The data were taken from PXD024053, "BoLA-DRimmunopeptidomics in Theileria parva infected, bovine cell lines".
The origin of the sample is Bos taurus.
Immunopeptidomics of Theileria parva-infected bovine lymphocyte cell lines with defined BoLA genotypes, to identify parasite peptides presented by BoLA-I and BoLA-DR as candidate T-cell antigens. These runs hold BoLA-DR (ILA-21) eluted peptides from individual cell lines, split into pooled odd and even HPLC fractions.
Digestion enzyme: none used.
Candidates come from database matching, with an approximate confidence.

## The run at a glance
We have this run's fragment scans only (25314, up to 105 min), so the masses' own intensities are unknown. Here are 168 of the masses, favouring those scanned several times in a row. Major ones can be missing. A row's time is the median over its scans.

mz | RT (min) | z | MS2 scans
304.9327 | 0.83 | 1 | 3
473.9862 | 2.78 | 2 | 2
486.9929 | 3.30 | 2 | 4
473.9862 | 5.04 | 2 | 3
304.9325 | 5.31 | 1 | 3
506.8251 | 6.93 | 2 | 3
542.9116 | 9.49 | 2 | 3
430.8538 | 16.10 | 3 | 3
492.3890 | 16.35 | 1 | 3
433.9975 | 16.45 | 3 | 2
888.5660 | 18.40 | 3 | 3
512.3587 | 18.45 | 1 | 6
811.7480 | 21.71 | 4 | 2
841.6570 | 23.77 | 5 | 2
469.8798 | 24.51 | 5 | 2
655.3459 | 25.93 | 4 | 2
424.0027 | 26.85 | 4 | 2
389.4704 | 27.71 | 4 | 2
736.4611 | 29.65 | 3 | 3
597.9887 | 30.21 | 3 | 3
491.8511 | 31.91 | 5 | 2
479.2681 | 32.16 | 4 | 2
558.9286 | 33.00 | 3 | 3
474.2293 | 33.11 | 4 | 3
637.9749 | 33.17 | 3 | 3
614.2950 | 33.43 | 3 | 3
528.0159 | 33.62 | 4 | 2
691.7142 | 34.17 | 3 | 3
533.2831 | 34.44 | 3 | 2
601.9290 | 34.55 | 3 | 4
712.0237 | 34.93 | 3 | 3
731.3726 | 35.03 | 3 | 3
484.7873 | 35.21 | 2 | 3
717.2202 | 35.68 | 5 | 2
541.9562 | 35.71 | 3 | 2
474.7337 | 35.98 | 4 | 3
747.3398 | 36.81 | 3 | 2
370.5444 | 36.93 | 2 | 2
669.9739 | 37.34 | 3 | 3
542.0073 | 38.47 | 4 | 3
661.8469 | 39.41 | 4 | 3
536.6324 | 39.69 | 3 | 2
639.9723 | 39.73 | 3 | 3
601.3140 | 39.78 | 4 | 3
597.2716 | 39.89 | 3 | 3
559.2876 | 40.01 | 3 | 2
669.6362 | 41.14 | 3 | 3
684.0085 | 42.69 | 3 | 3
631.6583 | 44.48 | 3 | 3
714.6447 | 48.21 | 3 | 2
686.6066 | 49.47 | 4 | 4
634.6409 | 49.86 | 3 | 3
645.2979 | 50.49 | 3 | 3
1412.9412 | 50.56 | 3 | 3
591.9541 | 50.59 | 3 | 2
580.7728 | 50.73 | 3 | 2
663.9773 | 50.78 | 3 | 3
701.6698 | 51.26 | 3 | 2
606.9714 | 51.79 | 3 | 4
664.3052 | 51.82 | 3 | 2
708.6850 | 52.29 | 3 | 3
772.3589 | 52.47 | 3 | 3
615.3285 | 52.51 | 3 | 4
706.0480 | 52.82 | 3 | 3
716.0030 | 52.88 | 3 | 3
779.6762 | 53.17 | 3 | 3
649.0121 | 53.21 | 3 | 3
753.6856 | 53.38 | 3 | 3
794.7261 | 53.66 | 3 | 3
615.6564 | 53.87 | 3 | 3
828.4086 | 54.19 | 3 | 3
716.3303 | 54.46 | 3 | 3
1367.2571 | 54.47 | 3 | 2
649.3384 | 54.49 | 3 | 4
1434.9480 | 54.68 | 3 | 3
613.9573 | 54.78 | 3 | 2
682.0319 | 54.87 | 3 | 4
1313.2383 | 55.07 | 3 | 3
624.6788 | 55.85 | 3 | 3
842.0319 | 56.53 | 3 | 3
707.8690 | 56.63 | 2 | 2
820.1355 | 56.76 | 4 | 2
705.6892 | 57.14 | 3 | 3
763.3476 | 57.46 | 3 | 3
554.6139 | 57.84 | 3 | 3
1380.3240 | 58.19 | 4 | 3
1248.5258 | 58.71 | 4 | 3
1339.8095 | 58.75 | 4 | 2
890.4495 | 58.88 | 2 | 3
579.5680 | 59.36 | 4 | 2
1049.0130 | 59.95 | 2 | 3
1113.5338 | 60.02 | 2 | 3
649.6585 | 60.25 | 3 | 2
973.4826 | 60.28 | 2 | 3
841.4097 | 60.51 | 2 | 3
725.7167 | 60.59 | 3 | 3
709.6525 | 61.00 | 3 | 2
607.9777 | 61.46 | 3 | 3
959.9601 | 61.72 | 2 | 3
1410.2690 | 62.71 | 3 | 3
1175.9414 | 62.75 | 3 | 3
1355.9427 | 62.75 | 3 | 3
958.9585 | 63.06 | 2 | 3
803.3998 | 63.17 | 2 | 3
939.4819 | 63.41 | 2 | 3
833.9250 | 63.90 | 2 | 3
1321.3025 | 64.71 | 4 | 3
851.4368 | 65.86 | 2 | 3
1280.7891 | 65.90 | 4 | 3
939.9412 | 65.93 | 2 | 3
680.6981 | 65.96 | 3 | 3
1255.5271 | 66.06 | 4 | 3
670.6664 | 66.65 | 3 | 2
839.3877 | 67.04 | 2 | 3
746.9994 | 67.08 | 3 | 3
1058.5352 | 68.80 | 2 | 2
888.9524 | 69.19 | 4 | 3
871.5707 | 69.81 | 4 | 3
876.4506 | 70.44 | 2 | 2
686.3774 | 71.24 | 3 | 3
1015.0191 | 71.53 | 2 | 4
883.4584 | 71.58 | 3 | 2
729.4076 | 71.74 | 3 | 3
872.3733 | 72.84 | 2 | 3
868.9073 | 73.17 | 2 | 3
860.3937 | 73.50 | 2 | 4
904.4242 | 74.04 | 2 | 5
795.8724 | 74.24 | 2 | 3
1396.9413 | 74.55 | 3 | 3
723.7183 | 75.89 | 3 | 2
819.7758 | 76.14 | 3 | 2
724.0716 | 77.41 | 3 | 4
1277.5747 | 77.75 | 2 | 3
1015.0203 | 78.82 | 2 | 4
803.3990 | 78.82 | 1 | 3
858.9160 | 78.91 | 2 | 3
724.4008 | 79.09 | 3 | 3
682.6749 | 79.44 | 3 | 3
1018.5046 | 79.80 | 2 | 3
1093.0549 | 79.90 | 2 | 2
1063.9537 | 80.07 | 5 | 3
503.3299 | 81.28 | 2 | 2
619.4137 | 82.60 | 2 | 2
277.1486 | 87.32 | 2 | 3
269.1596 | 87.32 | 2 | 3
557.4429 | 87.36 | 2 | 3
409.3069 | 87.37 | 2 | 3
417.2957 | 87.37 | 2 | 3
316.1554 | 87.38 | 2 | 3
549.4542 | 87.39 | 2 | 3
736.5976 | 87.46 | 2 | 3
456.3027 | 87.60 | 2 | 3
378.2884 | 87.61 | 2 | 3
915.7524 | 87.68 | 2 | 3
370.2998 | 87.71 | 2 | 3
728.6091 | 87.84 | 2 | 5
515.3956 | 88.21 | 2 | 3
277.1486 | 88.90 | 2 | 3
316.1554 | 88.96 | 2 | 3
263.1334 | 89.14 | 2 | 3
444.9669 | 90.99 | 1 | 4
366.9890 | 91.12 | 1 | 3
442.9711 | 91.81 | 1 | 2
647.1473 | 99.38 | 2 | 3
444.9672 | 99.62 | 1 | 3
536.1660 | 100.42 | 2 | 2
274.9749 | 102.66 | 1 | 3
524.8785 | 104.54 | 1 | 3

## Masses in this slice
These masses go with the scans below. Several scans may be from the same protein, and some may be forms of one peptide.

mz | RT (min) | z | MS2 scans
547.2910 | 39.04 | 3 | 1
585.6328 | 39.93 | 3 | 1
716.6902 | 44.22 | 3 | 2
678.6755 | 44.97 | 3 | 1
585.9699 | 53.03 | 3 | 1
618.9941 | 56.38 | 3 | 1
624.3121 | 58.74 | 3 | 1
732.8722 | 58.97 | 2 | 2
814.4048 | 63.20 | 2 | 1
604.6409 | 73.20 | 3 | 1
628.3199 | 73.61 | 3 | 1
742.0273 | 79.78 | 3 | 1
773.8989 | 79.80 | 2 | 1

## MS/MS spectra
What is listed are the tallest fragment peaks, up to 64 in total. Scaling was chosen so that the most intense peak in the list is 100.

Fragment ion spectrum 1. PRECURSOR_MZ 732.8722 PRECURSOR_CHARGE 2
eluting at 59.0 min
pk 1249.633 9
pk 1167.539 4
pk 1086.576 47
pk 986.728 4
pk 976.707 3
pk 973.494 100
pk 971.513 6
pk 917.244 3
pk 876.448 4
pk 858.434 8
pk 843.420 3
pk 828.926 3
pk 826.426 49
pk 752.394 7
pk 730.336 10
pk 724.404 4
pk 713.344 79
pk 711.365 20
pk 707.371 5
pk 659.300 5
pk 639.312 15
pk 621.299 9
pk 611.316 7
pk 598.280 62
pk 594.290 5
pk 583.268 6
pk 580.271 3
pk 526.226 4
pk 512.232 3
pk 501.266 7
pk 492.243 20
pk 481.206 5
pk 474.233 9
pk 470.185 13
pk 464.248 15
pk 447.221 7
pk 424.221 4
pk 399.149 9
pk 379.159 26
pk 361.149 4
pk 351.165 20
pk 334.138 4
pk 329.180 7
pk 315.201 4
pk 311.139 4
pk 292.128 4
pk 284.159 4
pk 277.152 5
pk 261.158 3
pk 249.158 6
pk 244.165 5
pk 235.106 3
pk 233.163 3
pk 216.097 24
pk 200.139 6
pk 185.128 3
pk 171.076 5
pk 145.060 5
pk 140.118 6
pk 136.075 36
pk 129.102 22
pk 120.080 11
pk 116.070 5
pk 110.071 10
Ion assignments:
- y9, 973.49
- y7, 713.34
- y6-H2O, 598.28
- y8, 826.43
- y10, 1086.58
- imm Y, 136.08
- b4, 379.16
- b3, 216.10
- a4, 351.17
- b5, 492.24
- b6, 639.31
- a5, 464.25
- int(PDGEA), 470.19
- imm F, 120.08
- y11, 1249.63
- int(PDGE), 399.15
- b5-H2O, 474.23
- b6-H2O, 621.30
- b7, 752.39
- a6, 611.32
- y5, 501.27
- int(EAK), 329.18
- int(AK), 200.14
- int(YL-CO), 249.16
- b2, 145.06
- y2, 244.17
- y1, 116.07
- int(YL), 277.15
- a7, 724.40
- int(GAY), 292.13
- y3, 315.20
- b4-H2O, 361.15
- int(YLF), 424.22
- int(LF), 261.16
- int(AY), 235.11
- int(LF-CO), 233.16
Best hit: SGAYLFLPDGEAKP
Confidence: 0.99

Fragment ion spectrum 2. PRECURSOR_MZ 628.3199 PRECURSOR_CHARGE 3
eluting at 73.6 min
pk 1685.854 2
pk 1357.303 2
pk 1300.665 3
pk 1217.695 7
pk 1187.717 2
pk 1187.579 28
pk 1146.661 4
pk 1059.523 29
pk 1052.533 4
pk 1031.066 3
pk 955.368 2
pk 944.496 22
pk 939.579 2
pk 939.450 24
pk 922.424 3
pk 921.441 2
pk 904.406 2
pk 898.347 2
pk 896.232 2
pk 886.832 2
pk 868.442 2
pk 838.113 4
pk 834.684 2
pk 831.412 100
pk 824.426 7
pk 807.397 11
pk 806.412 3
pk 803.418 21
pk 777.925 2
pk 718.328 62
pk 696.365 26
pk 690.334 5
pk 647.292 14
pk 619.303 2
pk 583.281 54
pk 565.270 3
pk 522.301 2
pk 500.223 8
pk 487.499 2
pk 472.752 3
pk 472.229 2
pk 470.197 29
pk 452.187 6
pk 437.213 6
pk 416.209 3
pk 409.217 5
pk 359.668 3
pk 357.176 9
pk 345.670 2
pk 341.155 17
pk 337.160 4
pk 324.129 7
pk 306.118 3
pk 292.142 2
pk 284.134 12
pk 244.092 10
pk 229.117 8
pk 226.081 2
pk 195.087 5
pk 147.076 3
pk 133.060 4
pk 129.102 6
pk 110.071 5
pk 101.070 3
Ion assignments:
- b8, 831.41
- b7, 718.33
- y5, 583.28
- b10, 1059.52
- y4, 470.20
- b11, 1187.58
- y6, 696.37
- y8, 939.45
- b9, 944.50
- a8, 803.42
- y3, 341.16
- b6, 647.29
- y2, 284.13
- y7-NH3, 807.40
- int(DQ), 244.09
- int(IDQ), 357.18
- b5, 500.22
- int(ID), 229.12
- y7, 824.43
- y3-NH3, 324.13
- int(IEGH), 437.21
- y4-H2O, 452.19
- int(GH), 195.09
- a7, 690.33
- imm H, 110.07
- y9, 1052.53
- b4, 337.16
- b8²⁺, 416.21
- b12, 1300.67
- a2, 101.07
- y5-H2O, 565.27
- b9²⁺, 472.75
- y1, 147.08
- y8-NH3, 922.42
- b7²⁺, 359.67
- y7-H2O, 806.41
- a5, 472.23
- y5²⁺, 292.14
- y8-H2O, 921.44
Best hit: AGAHYFAIIDQLIEGHQ
Confidence: 0.99

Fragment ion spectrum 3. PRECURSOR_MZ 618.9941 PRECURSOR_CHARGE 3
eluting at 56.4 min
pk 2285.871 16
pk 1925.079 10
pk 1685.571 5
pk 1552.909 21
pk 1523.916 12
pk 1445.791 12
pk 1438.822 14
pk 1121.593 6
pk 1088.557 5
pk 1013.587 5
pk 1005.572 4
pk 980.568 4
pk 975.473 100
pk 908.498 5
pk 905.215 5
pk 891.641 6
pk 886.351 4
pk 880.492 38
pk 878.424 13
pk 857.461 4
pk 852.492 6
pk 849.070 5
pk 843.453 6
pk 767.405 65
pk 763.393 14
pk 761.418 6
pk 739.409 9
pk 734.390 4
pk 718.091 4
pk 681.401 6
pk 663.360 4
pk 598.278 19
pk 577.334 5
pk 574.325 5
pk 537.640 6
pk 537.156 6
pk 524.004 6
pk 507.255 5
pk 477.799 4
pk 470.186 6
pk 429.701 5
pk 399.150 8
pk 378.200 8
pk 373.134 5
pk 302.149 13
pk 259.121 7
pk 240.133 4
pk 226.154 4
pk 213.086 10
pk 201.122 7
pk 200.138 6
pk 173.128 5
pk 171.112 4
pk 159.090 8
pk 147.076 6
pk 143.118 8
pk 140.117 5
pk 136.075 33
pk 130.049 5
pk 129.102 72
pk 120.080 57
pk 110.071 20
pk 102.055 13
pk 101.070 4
Ion assignments:
- y9, 975.47
- b7, 767.41
- imm F, 120.08
- b8, 880.49
- imm Y, 136.08
- int(PDGEAK), 598.28
- y7, 763.39
- y8, 878.42
- imm E, 102.06
- int(PD), 213.09
- a7, 739.41
- int(PDGE), 399.15
- y3, 378.20
- a8, 852.49
- int(PDGEA), 470.19
- int(AK), 200.14
- b5, 507.26
- y10, 1088.56
- y5, 577.33
- int(DGEA), 373.13
- int(KP), 226.15
Best hit: KSGAYLFLPDGEAKPYV
Confidence: 0.90

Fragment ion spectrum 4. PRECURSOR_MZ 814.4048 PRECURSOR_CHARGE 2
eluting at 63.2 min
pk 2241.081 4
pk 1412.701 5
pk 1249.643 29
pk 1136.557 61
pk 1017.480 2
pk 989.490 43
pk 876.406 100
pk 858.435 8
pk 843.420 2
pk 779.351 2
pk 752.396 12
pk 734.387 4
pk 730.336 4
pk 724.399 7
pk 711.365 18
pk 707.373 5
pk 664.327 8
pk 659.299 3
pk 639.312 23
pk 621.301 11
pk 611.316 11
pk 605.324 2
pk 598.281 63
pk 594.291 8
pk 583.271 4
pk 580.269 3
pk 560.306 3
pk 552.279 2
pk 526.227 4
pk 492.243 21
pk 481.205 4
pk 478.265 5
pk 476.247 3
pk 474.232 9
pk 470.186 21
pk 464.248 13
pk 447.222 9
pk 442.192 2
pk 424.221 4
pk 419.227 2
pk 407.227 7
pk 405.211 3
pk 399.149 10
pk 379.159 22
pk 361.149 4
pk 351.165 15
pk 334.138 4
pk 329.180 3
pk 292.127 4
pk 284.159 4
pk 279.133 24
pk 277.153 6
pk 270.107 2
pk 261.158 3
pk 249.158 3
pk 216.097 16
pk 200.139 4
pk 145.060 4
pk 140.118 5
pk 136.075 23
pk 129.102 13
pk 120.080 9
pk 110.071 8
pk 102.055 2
Compared with scan 1, this peptide measures about 163.07 Da heavier. The peaks in common include scan 1's b2, b3, b4, b5, b6 and b7. Shifted by that mass: that scan's y1 to 279.13 (y2 here), y2 to 407.23 (y3 here), y3 to 478.27 (y4 here), y5 to 664.33 (y6 here), y7 to 876.41 (y8 here).
Ion assignments:
- y8, 876.41
- int(PDGEAK), 598.28
- y10, 1136.56
- y9, 989.49
- y11, 1249.64
- y2, 279.13
- imm Y, 136.08
- b6, 639.31
- b4, 379.16
- int(PDGEA), 470.19
- b5, 492.24
- b3, 216.10
- a4, 351.17
- a5, 464.25
- b7, 752.40
- b6-H2O, 621.30
- a6, 611.32
- int(PDGE), 399.15
- b5-H2O, 474.23
- imm F, 120.08
- y6, 664.33
- a7, 724.40
- y3, 407.23
- int(YL), 277.15
- y12, 1412.70
- y4, 478.27
- int(AK), 200.14
- int(GAY), 292.13
- b7-H2O, 734.39
- int(YLF), 424.22
- b2, 145.06
- b4-H2O, 361.15
- int(EAK), 329.18
- int(LF), 261.16
- int(YL-CO), 249.16
- int(GAYL), 405.21
- imm E, 102.06
- int(PDG), 270.11
- y7, 779.35
Best hit: SGAYLFLPDGEAKPY
Confidence: 0.99

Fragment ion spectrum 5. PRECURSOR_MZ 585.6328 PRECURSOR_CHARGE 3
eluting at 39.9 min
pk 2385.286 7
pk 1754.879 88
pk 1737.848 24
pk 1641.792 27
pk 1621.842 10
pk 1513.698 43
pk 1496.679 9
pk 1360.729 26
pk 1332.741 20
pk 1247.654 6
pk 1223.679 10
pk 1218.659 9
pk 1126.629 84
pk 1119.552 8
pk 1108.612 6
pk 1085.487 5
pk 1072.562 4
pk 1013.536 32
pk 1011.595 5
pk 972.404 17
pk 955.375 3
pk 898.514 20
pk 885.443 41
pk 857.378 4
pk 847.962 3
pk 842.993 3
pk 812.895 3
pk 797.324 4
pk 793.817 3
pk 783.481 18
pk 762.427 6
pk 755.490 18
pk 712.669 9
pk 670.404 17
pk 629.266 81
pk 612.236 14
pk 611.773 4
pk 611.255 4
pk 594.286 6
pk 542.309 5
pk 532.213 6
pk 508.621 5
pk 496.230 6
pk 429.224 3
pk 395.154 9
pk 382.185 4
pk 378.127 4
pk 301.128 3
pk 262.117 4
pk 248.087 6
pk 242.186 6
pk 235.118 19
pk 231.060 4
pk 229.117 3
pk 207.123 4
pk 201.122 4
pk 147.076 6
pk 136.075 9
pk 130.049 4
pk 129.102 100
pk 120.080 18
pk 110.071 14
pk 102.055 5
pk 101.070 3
Ion assignments:
- precursor, 1754.88
- b9, 1126.63
- y5, 629.27
- y12, 1513.70
- y13, 1641.79
- b11, 1360.73
- a11, 1332.74
- b7, 898.51
- int(PH), 235.12
- a6, 755.49
- imm F, 120.08
- b6, 783.48
- y8, 972.40
- b5, 670.40
- y5-NH3, 612.24
- imm H, 110.07
- b13, 1621.84
- b10, 1223.68
- y12-NH3, 1496.68
- y3, 395.15
- imm Y, 136.08
- y2, 248.09
- y4, 532.21
- b2, 242.19
- int(PHFN), 496.23
- b9-H2O, 1108.61
- b8, 1011.60
- y9, 1085.49
- int(KYHI), 542.31
- y5-H2O, 611.26
- int(PHF), 382.19
- y2-NH3, 231.06
- int(FN), 262.12
- y7, 857.38
- int(ID-CO), 201.12
- y10²⁺, 611.77
- int(PH-CO), 207.12
- y3-NH3, 378.13
- y13-NH3²⁺, 812.90
- int(YH), 301.13
- int(ID), 229.12
- y8-NH3, 955.38
- int(KYH), 429.22
Best hit: LKKYHIDLDPHFND
Confidence: 0.99

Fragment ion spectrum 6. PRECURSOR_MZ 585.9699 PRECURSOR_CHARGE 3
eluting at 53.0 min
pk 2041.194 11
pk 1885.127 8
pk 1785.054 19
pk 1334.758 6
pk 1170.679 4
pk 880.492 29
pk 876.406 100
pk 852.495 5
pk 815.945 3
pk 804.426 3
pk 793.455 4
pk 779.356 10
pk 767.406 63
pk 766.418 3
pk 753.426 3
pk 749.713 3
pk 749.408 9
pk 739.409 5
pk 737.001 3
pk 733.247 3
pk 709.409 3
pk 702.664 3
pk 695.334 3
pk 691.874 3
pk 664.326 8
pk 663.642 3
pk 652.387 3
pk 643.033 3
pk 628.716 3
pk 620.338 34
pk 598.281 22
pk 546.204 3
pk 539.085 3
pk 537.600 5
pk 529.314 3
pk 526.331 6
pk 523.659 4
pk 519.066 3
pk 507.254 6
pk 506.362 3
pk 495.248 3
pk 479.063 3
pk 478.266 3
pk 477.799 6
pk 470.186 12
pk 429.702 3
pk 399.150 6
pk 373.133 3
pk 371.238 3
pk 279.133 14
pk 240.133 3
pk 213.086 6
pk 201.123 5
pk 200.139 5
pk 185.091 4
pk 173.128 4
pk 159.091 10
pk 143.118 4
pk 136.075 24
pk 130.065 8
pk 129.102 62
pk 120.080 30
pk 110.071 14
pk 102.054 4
Against scan 3, the neutral mass is about 99.07 Da lighter. Recurring here: scan 3's b5, b7 and b8. Shifted by that mass: that scan's y3 to 279.13 (y2 here), y5 to 478.27 (y4 here), y7 to 664.33 (y6 here), y8 to 779.36 (y7 here), y9 to 876.41 (y8 here).
Ion assignments:
- y8, 876.41
- b7, 767.41
- b6, 620.34
- imm F, 120.08
- b8, 880.49
- imm Y, 136.08
- int(PDGEAK), 598.28
- y2, 279.13
- int(PDGEA), 470.19
- y7, 779.36
- y6, 664.33
- int(PD), 213.09
- b5, 507.25
- int(PDGE), 399.15
- int(AK), 200.14
- a7, 739.41
- a8, 852.50
- imm E, 102.05
- int(PD-CO), 185.09
- int(DGEA), 373.13
- y4, 478.27
- y8-H2O²⁺, 429.70
- y9²⁺, 495.25
Best hit: KSGAYLFLPDGEAKPY
Confidence: 0.99

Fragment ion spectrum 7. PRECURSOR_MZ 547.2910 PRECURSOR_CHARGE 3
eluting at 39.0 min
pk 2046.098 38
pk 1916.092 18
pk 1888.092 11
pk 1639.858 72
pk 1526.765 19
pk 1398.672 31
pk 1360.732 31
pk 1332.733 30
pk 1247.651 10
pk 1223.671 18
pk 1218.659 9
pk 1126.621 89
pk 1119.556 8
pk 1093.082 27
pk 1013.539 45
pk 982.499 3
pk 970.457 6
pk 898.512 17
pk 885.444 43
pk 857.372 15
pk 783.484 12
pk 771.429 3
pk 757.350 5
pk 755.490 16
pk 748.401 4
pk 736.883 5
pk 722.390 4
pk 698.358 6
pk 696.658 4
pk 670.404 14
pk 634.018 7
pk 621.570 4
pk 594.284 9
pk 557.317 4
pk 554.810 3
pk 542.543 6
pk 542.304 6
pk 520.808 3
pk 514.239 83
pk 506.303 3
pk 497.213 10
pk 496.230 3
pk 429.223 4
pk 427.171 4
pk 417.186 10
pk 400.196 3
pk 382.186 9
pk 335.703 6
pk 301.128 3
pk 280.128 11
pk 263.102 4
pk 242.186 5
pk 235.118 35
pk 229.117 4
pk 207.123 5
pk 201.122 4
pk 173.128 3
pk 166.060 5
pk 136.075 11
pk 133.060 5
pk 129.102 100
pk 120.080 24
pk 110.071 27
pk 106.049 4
Compared with scan 5, the neutral mass is about 115.03 Da lighter. Recurring here: scan 5's b2, b5, b6, b7, b9, b10 and b11. Moved by the same mass: that scan's y2 to 133.06 (y1 here), y3 to 280.13 (y2 here), y4 to 417.19 (y3 here), y5 to 514.24 (y4 here), y8 to 857.37 (y7 here).
Ion assignments:
- b9, 1126.62
- y4, 514.24
- precursor, 1639.86
- int(PH), 235.12
- b11, 1360.73
- y11, 1398.67
- a11, 1332.73
- imm H, 110.07
- imm F, 120.08
- y12, 1526.77
- b10, 1223.67
- b7, 898.51
- a6, 755.49
- y7, 857.37
- b5, 670.40
- b6, 783.48
- y2, 280.13
- imm Y, 136.08
- y4-NH3, 497.21
- y3, 417.19
- int(PHF), 382.19
- int(KYHI), 542.30
- b5²⁺, 335.70
- y8, 970.46
- y1, 133.06
- b2, 242.19
- int(PH-CO), 207.12
- int(ID), 229.12
- int(ID-CO), 201.12
- y2-NH3, 263.10
- int(KYH), 429.22
- int(KKYH), 557.32
- b9-H2O²⁺, 554.81
- b8²⁺, 506.30
- y4-H2O, 496.23
- int(YH), 301.13
Best hit: LKKYHIDLDPHFN
Confidence: 0.99

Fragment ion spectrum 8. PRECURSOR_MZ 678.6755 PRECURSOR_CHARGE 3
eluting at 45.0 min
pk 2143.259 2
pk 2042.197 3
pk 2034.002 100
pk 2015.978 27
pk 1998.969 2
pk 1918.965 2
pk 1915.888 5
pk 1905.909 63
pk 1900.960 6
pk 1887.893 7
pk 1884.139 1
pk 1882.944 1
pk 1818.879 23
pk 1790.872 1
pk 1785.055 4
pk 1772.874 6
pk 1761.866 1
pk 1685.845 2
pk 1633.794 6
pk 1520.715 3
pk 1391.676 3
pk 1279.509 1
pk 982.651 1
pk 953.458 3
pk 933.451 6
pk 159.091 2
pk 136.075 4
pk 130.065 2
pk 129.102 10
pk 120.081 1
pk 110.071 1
Ion assignments:
- precursor, 2034.00
- y16, 1905.91
- y15, 1818.88
- y16-H2O, 1887.89
- b16, 1900.96
- y13, 1633.79
- y7, 933.45
- y12, 1520.72
- y16²⁺, 953.46
- y11, 1391.68
- y14, 1761.87
- b16-H2O, 1882.94
Best hit: KSGQIEVIMDRRLMQDD
Confidence: 0.99

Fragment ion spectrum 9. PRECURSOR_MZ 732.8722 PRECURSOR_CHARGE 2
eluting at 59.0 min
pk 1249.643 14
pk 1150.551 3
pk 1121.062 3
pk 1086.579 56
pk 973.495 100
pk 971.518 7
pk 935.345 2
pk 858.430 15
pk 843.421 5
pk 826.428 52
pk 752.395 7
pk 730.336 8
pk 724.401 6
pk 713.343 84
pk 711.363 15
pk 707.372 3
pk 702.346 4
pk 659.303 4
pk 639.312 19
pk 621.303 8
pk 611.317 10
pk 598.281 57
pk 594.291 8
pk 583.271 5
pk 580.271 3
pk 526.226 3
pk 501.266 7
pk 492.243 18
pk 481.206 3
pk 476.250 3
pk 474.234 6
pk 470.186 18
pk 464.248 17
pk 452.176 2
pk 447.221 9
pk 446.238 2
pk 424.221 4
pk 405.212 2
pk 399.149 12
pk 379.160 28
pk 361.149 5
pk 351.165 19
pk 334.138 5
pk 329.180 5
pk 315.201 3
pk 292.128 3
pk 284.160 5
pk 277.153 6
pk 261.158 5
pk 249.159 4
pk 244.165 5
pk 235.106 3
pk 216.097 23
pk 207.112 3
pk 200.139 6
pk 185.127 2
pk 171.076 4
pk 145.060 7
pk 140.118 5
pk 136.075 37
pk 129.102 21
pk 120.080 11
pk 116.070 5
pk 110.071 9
The same precursor as scan 1 and at about the same time. The peaks in common include scan 1's y2, y3, y5, y7, y8, y9, y10 and y11.
Ion assignments:
- y9, 973.50
- y7, 713.34
- y6-H2O, 598.28
- y10, 1086.58
- y8, 826.43
- imm Y, 136.08
- b4, 379.16
- b3, 216.10
- b6, 639.31
- a4, 351.17
- b5, 492.24
- int(PDGEA), 470.19
- a5, 464.25
- y11, 1249.64
- int(PDGE), 399.15
- imm F, 120.08
- a6, 611.32
- b6-H2O, 621.30
- y5, 501.27
- b7, 752.40
- b2, 145.06
- b5-H2O, 474.23
- int(AK), 200.14
- int(YL), 277.15
- a7, 724.40
- y2, 244.17
- y1, 116.07
- b4-H2O, 361.15
- int(LF), 261.16
- int(EAK), 329.18
- int(YL-CO), 249.16
- int(YLF), 424.22
- int(GAY), 292.13
- int(AY-CO), 207.11
- y3, 315.20
- int(AY), 235.11
- int(GAYL), 405.21
Best hit: SGAYLFLPDGEAKP
Confidence: 0.99

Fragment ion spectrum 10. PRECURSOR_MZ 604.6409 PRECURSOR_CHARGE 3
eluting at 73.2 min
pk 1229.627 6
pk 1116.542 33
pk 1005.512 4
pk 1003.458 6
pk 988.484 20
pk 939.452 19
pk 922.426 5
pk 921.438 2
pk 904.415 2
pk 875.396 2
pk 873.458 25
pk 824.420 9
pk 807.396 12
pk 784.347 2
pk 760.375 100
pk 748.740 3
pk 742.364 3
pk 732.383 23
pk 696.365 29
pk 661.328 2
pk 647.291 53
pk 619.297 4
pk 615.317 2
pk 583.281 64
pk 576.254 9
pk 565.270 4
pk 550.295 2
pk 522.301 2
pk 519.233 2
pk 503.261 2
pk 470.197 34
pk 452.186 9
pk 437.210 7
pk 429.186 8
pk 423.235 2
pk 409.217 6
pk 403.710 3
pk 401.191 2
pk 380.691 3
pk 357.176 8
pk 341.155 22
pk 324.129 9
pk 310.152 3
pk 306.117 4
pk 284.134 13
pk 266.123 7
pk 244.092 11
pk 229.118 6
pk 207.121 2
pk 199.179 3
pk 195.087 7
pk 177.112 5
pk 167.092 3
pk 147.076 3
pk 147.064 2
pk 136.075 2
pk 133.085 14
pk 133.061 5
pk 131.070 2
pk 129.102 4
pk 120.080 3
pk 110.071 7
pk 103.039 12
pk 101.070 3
Compared with scan 2, the neutral mass is about 71.04 Da lighter. The peaks in common include that scan's y1, y2, y3, y4, y5, y6, y7 and y8. Moved by the same mass: scan 2's b4 to 266.12 (b3 here), b5 to 429.19 (b4 here), b6 to 576.25 (b5 here), b7 to 647.29 (b6 here), b8 to 760.38 (b7 here).
Ion assignments:
- b7, 760.38
- y5, 583.28
- b6, 647.29
- y4, 470.20
- b10, 1116.54
- y6, 696.37
- b8, 873.46
- a7, 732.38
- y3, 341.16
- b9, 988.48
- y8, 939.45
- y2, 284.13
- y7-NH3, 807.40
- int(DQ), 244.09
- y4-H2O, 452.19
- b5, 576.25
- y3-NH3, 324.13
- y7, 824.42
- int(IDQ), 357.18
- b4, 429.19
- int(GH), 195.09
- imm H, 110.07
- b3, 266.12
- int(IEGH), 437.21
- int(ID), 229.12
- b11, 1229.63
- y8-NH3, 922.43
- a6, 619.30
- y5-H2O, 565.27
- y7-H2O²⁺, 403.71
- a2, 101.07
- y1, 147.08
- b7²⁺, 380.69
- imm F, 120.08
- int(GH-CO), 167.09
- b7-H2O, 742.36
- imm Y, 136.08
- b11²⁺, 615.32
- a4, 401.19
- int(AHYF), 519.23
- y8-H2O, 921.44
Best hit: GAHYFAIIDQLIEGHQ
Confidence: 0.99

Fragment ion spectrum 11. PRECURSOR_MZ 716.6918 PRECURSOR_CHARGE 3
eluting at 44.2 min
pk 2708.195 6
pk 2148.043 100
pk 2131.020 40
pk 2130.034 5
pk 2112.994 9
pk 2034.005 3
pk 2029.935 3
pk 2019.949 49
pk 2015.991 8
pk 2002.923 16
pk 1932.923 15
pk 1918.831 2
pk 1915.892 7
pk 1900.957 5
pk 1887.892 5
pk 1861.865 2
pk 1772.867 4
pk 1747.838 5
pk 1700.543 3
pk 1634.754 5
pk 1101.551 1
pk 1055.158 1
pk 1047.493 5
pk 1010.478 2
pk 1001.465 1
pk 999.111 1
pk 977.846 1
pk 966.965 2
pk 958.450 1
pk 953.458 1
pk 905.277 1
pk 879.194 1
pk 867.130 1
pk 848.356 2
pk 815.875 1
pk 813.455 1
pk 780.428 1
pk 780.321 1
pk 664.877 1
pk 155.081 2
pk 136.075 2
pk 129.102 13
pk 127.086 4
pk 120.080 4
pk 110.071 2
Relative to scan 8, the neutral mass is about 114.05 Da heavier. The peaks in common include scan 8's b16. Moved by the same mass: that scan's y7 to 1047.49 (y8 here), y12 to 1634.75 (y13 here), y13 to 1747.84 (y14 here), y15 to 1932.92 (y16 here), y16 to 2019.95 (y17 here).
Ion assignments:
- precursor, 2148.04
- y17, 2019.95
- y17-NH3, 2002.92
- y16, 1932.92
- b17, 2015.99
- y16-NH3, 1915.89
- y13, 1634.75
- b16, 1900.96
- y14, 1747.84
- y8, 1047.49
- y16²⁺, 966.97
- y17²⁺, 1010.48
- y17-H2O²⁺, 1001.47
- b10, 1101.55
- y16-NH3²⁺, 958.45
Best hit: KSGQIEVIMDRRLMQDDN
Confidence: 0.90

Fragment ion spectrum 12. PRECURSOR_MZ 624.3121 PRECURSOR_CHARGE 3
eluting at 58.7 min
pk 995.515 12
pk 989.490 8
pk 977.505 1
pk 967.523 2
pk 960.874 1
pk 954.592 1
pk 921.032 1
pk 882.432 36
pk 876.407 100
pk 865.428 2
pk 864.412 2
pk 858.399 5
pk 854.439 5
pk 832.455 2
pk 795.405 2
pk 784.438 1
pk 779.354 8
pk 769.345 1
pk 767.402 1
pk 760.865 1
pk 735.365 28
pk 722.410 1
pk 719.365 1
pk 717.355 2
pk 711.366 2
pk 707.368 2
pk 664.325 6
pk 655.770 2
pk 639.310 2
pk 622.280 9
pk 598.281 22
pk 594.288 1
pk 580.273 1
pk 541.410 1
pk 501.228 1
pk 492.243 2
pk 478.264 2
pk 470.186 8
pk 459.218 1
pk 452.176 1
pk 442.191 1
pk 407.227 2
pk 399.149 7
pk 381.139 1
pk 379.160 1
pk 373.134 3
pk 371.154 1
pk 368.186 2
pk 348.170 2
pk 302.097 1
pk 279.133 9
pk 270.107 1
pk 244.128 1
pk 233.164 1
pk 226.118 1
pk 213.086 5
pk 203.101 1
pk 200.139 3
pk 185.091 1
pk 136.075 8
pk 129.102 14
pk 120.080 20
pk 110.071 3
Against scan 6, this peptide measures about 115.03 Da heavier. Recurring here: that scan's y2, y4, y6, y7 and y8. Shifted by that mass: that scan's b5 to 622.28 (b6 here), b6 to 735.37 (b7 here), b7 to 882.43 (b8 here), b8 to 995.52 (b9 here).
Ion assignments:
- y8, 876.41
- b8, 882.43
- b7, 735.37
- int(PDGEAK), 598.28
- imm F, 120.08
- b9, 995.52
- y2, 279.13
- b6, 622.28
- y7, 779.35
- imm Y, 136.08
- y9, 989.49
- int(PDGEA), 470.19
- int(PDGE), 399.15
- y6, 664.33
- y8-H2O, 858.40
- int(PD), 213.09
- a8, 854.44
- int(AK), 200.14
- int(DGEA), 373.13
- y4, 478.26
- a7, 707.37
- y3, 407.23
- b7-H2O, 717.36
- b7²⁺, 368.19
- a9, 967.52
- int(PD-CO), 185.09
- b5-NH3, 442.19
- int(DGE), 302.10
- int(SGAY), 379.16
- b5, 459.22
- int(PDG), 270.11
- b4-NH3, 371.15
- b2, 244.13
- a6, 594.29
- b9-H2O, 977.51
- b2-H2O, 226.12
Best hit: DKSGAYLFLPDGEAKPY
Confidence: 0.98

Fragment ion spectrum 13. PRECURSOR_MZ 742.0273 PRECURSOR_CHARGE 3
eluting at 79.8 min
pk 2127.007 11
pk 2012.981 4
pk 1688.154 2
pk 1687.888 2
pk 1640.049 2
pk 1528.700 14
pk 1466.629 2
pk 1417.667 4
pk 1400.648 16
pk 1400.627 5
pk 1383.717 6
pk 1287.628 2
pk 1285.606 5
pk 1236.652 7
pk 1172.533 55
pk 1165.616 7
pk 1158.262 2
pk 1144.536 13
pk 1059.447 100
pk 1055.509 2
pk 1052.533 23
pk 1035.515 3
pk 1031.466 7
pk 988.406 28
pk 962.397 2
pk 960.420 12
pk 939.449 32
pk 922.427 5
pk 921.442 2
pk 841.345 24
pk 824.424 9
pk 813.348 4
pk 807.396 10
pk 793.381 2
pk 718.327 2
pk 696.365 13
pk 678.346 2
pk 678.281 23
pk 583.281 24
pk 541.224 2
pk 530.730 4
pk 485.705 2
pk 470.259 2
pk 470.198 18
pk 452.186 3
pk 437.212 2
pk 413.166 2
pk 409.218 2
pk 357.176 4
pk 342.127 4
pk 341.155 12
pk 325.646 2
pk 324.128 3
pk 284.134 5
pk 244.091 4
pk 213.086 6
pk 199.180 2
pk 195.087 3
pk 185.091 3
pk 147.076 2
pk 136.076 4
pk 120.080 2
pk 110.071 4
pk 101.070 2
Against scan 2, the neutral mass is about 341.12 Da heavier. The peaks in common include that scan's y1, y2, y3, y5, y6, y7, y8 and y9. Shifted by that mass: scan 2's b4 to 678.28 (b7 here), b5 to 841.35 (b8 here), b6 to 988.41 (b9 here), b7 to 1059.45 (b10 here), b8 to 1172.53 (b11 here).
Ion assignments:
- b10, 1059.45
- b11, 1172.53
- y8, 939.45
- b9, 988.41
- b8, 841.35
- y5, 583.28
- b7, 678.28
- y9, 1052.53
- b13, 1400.65
- b14, 1528.70
- y6, 696.37
- a11, 1144.54
- y3, 341.16
- a9, 960.42
- y19, 2127.01
- y7-NH3, 807.40
- y7, 824.42
- y11, 1236.65
- y10, 1165.62
- b2, 213.09
- y12, 1383.72
- b12, 1285.61
- y2, 284.13
- y8-NH3, 922.43
- imm H, 110.07
- imm Y, 136.08
- int(DQ), 244.09
- b3, 342.13
- int(IDQ), 357.18
- a8, 813.35
- int(GH), 195.09
- y3-NH3, 324.13
- y9-NH3, 1035.52
- y4-H2O, 452.19
- a2, 185.09
- imm F, 120.08
- y8-H2O, 921.44
- y1, 147.08
- b4, 413.17
- b6, 541.22
- int(IIDQ), 470.26
- int(IEGH), 437.21
- b9-H2O²⁺, 485.71
- imm Q, 101.07
Best hit: PDEAGAHYFAIIDQLIEGHQ
Confidence: 0.99

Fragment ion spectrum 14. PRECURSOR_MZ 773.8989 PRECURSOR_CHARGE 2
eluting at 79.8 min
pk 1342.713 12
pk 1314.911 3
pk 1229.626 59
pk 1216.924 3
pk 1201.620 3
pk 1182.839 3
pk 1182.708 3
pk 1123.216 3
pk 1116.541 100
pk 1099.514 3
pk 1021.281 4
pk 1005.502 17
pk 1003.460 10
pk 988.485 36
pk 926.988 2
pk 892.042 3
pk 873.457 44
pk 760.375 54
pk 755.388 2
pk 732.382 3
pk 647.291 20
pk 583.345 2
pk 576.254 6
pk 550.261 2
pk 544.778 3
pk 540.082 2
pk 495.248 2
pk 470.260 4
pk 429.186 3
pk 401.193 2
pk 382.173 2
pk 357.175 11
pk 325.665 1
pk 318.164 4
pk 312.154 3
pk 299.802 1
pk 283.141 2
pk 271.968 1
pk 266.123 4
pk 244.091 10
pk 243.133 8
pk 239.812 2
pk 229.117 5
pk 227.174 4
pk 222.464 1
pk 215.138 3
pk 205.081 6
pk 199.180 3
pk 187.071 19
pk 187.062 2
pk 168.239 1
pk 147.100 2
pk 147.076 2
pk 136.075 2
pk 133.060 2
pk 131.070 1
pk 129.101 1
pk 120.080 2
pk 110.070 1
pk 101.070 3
Compared with scan 10, the neutral mass is about 265.12 Da lighter. The peaks in common include that scan's b4, b5, b6, b7, b8, b9, b10 and b11. Shifted by that mass: scan 10's y4 to 205.08 (y2 here), y5 to 318.16 (y3 here).
Ion assignments:
- b10, 1116.54
- b11, 1229.63
- b7, 760.38
- b8, 873.46
- b9, 988.49
- b6, 647.29
- y2-H2O, 187.07
- b12, 1342.71
- int(IDQ), 357.18
- int(DQ), 244.09
- int(IE), 243.13
- y2, 205.08
- b5, 576.25
- int(ID), 229.12
- y3, 318.16
- b3, 266.12
- int(IIDQ), 470.26
- int(II), 227.17
- b4, 429.19
- int(II-CO), 199.18
- a7, 732.38
- int(IE-CO), 215.14
- b10-NH3, 1099.51
- a2, 101.07
- imm F, 120.08
- a4, 401.19
- b10-NH3²⁺, 550.26
- int(YFA), 382.17
- imm Y, 136.08
- imm H, 110.07
Best hit: GAHYFAIIDQLIEG
Confidence: 0.99

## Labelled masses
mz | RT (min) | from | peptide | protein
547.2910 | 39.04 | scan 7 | LKKYHIDLDPHFN | CSNK2A2
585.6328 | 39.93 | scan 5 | LKKYHIDLDPHFND | CSNK2A2
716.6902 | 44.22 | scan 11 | KSGQIEVIMDRRLMQDDN | MAN2A1
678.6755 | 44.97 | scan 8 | KSGQIEVIMDRRLMQDD | MAN2A1
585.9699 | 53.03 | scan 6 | KSGAYLFLPDGEAKPY | MAN2A1
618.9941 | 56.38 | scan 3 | KSGAYLFLPDGEAKPYV | MAN2A1
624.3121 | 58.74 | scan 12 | DKSGAYLFLPDGEAKPY | MAN2A1
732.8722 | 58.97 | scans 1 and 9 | SGAYLFLPDGEAKP | MAN2A1
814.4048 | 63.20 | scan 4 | SGAYLFLPDGEAKPY | MAN2A1
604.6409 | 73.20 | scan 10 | GAHYFAIIDQLIEGHQ | MAN2A1
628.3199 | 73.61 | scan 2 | AGAHYFAIIDQLIEGHQ | MAN2A1
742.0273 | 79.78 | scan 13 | PDEAGAHYFAIIDQLIEGHQ | MAN2A1
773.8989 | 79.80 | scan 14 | GAHYFAIIDQLIEG | MAN2A1

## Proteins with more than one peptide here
- Scans 1, 2, 3, 4, 6, 8, 9, 10, 11, 12, 13 and 14: 11 peptides of Alpha-mannosidase (MAN2A1, F1N7T2). These scans cover residues 254-273, 804-821 and 947-964 of its 1168 residues.
- Scans 5 and 7: 2 peptides of Casein kinase II subunit alpha' (CSNK2A2, P20427). These scans cover residues 259-272 of its 350 residues.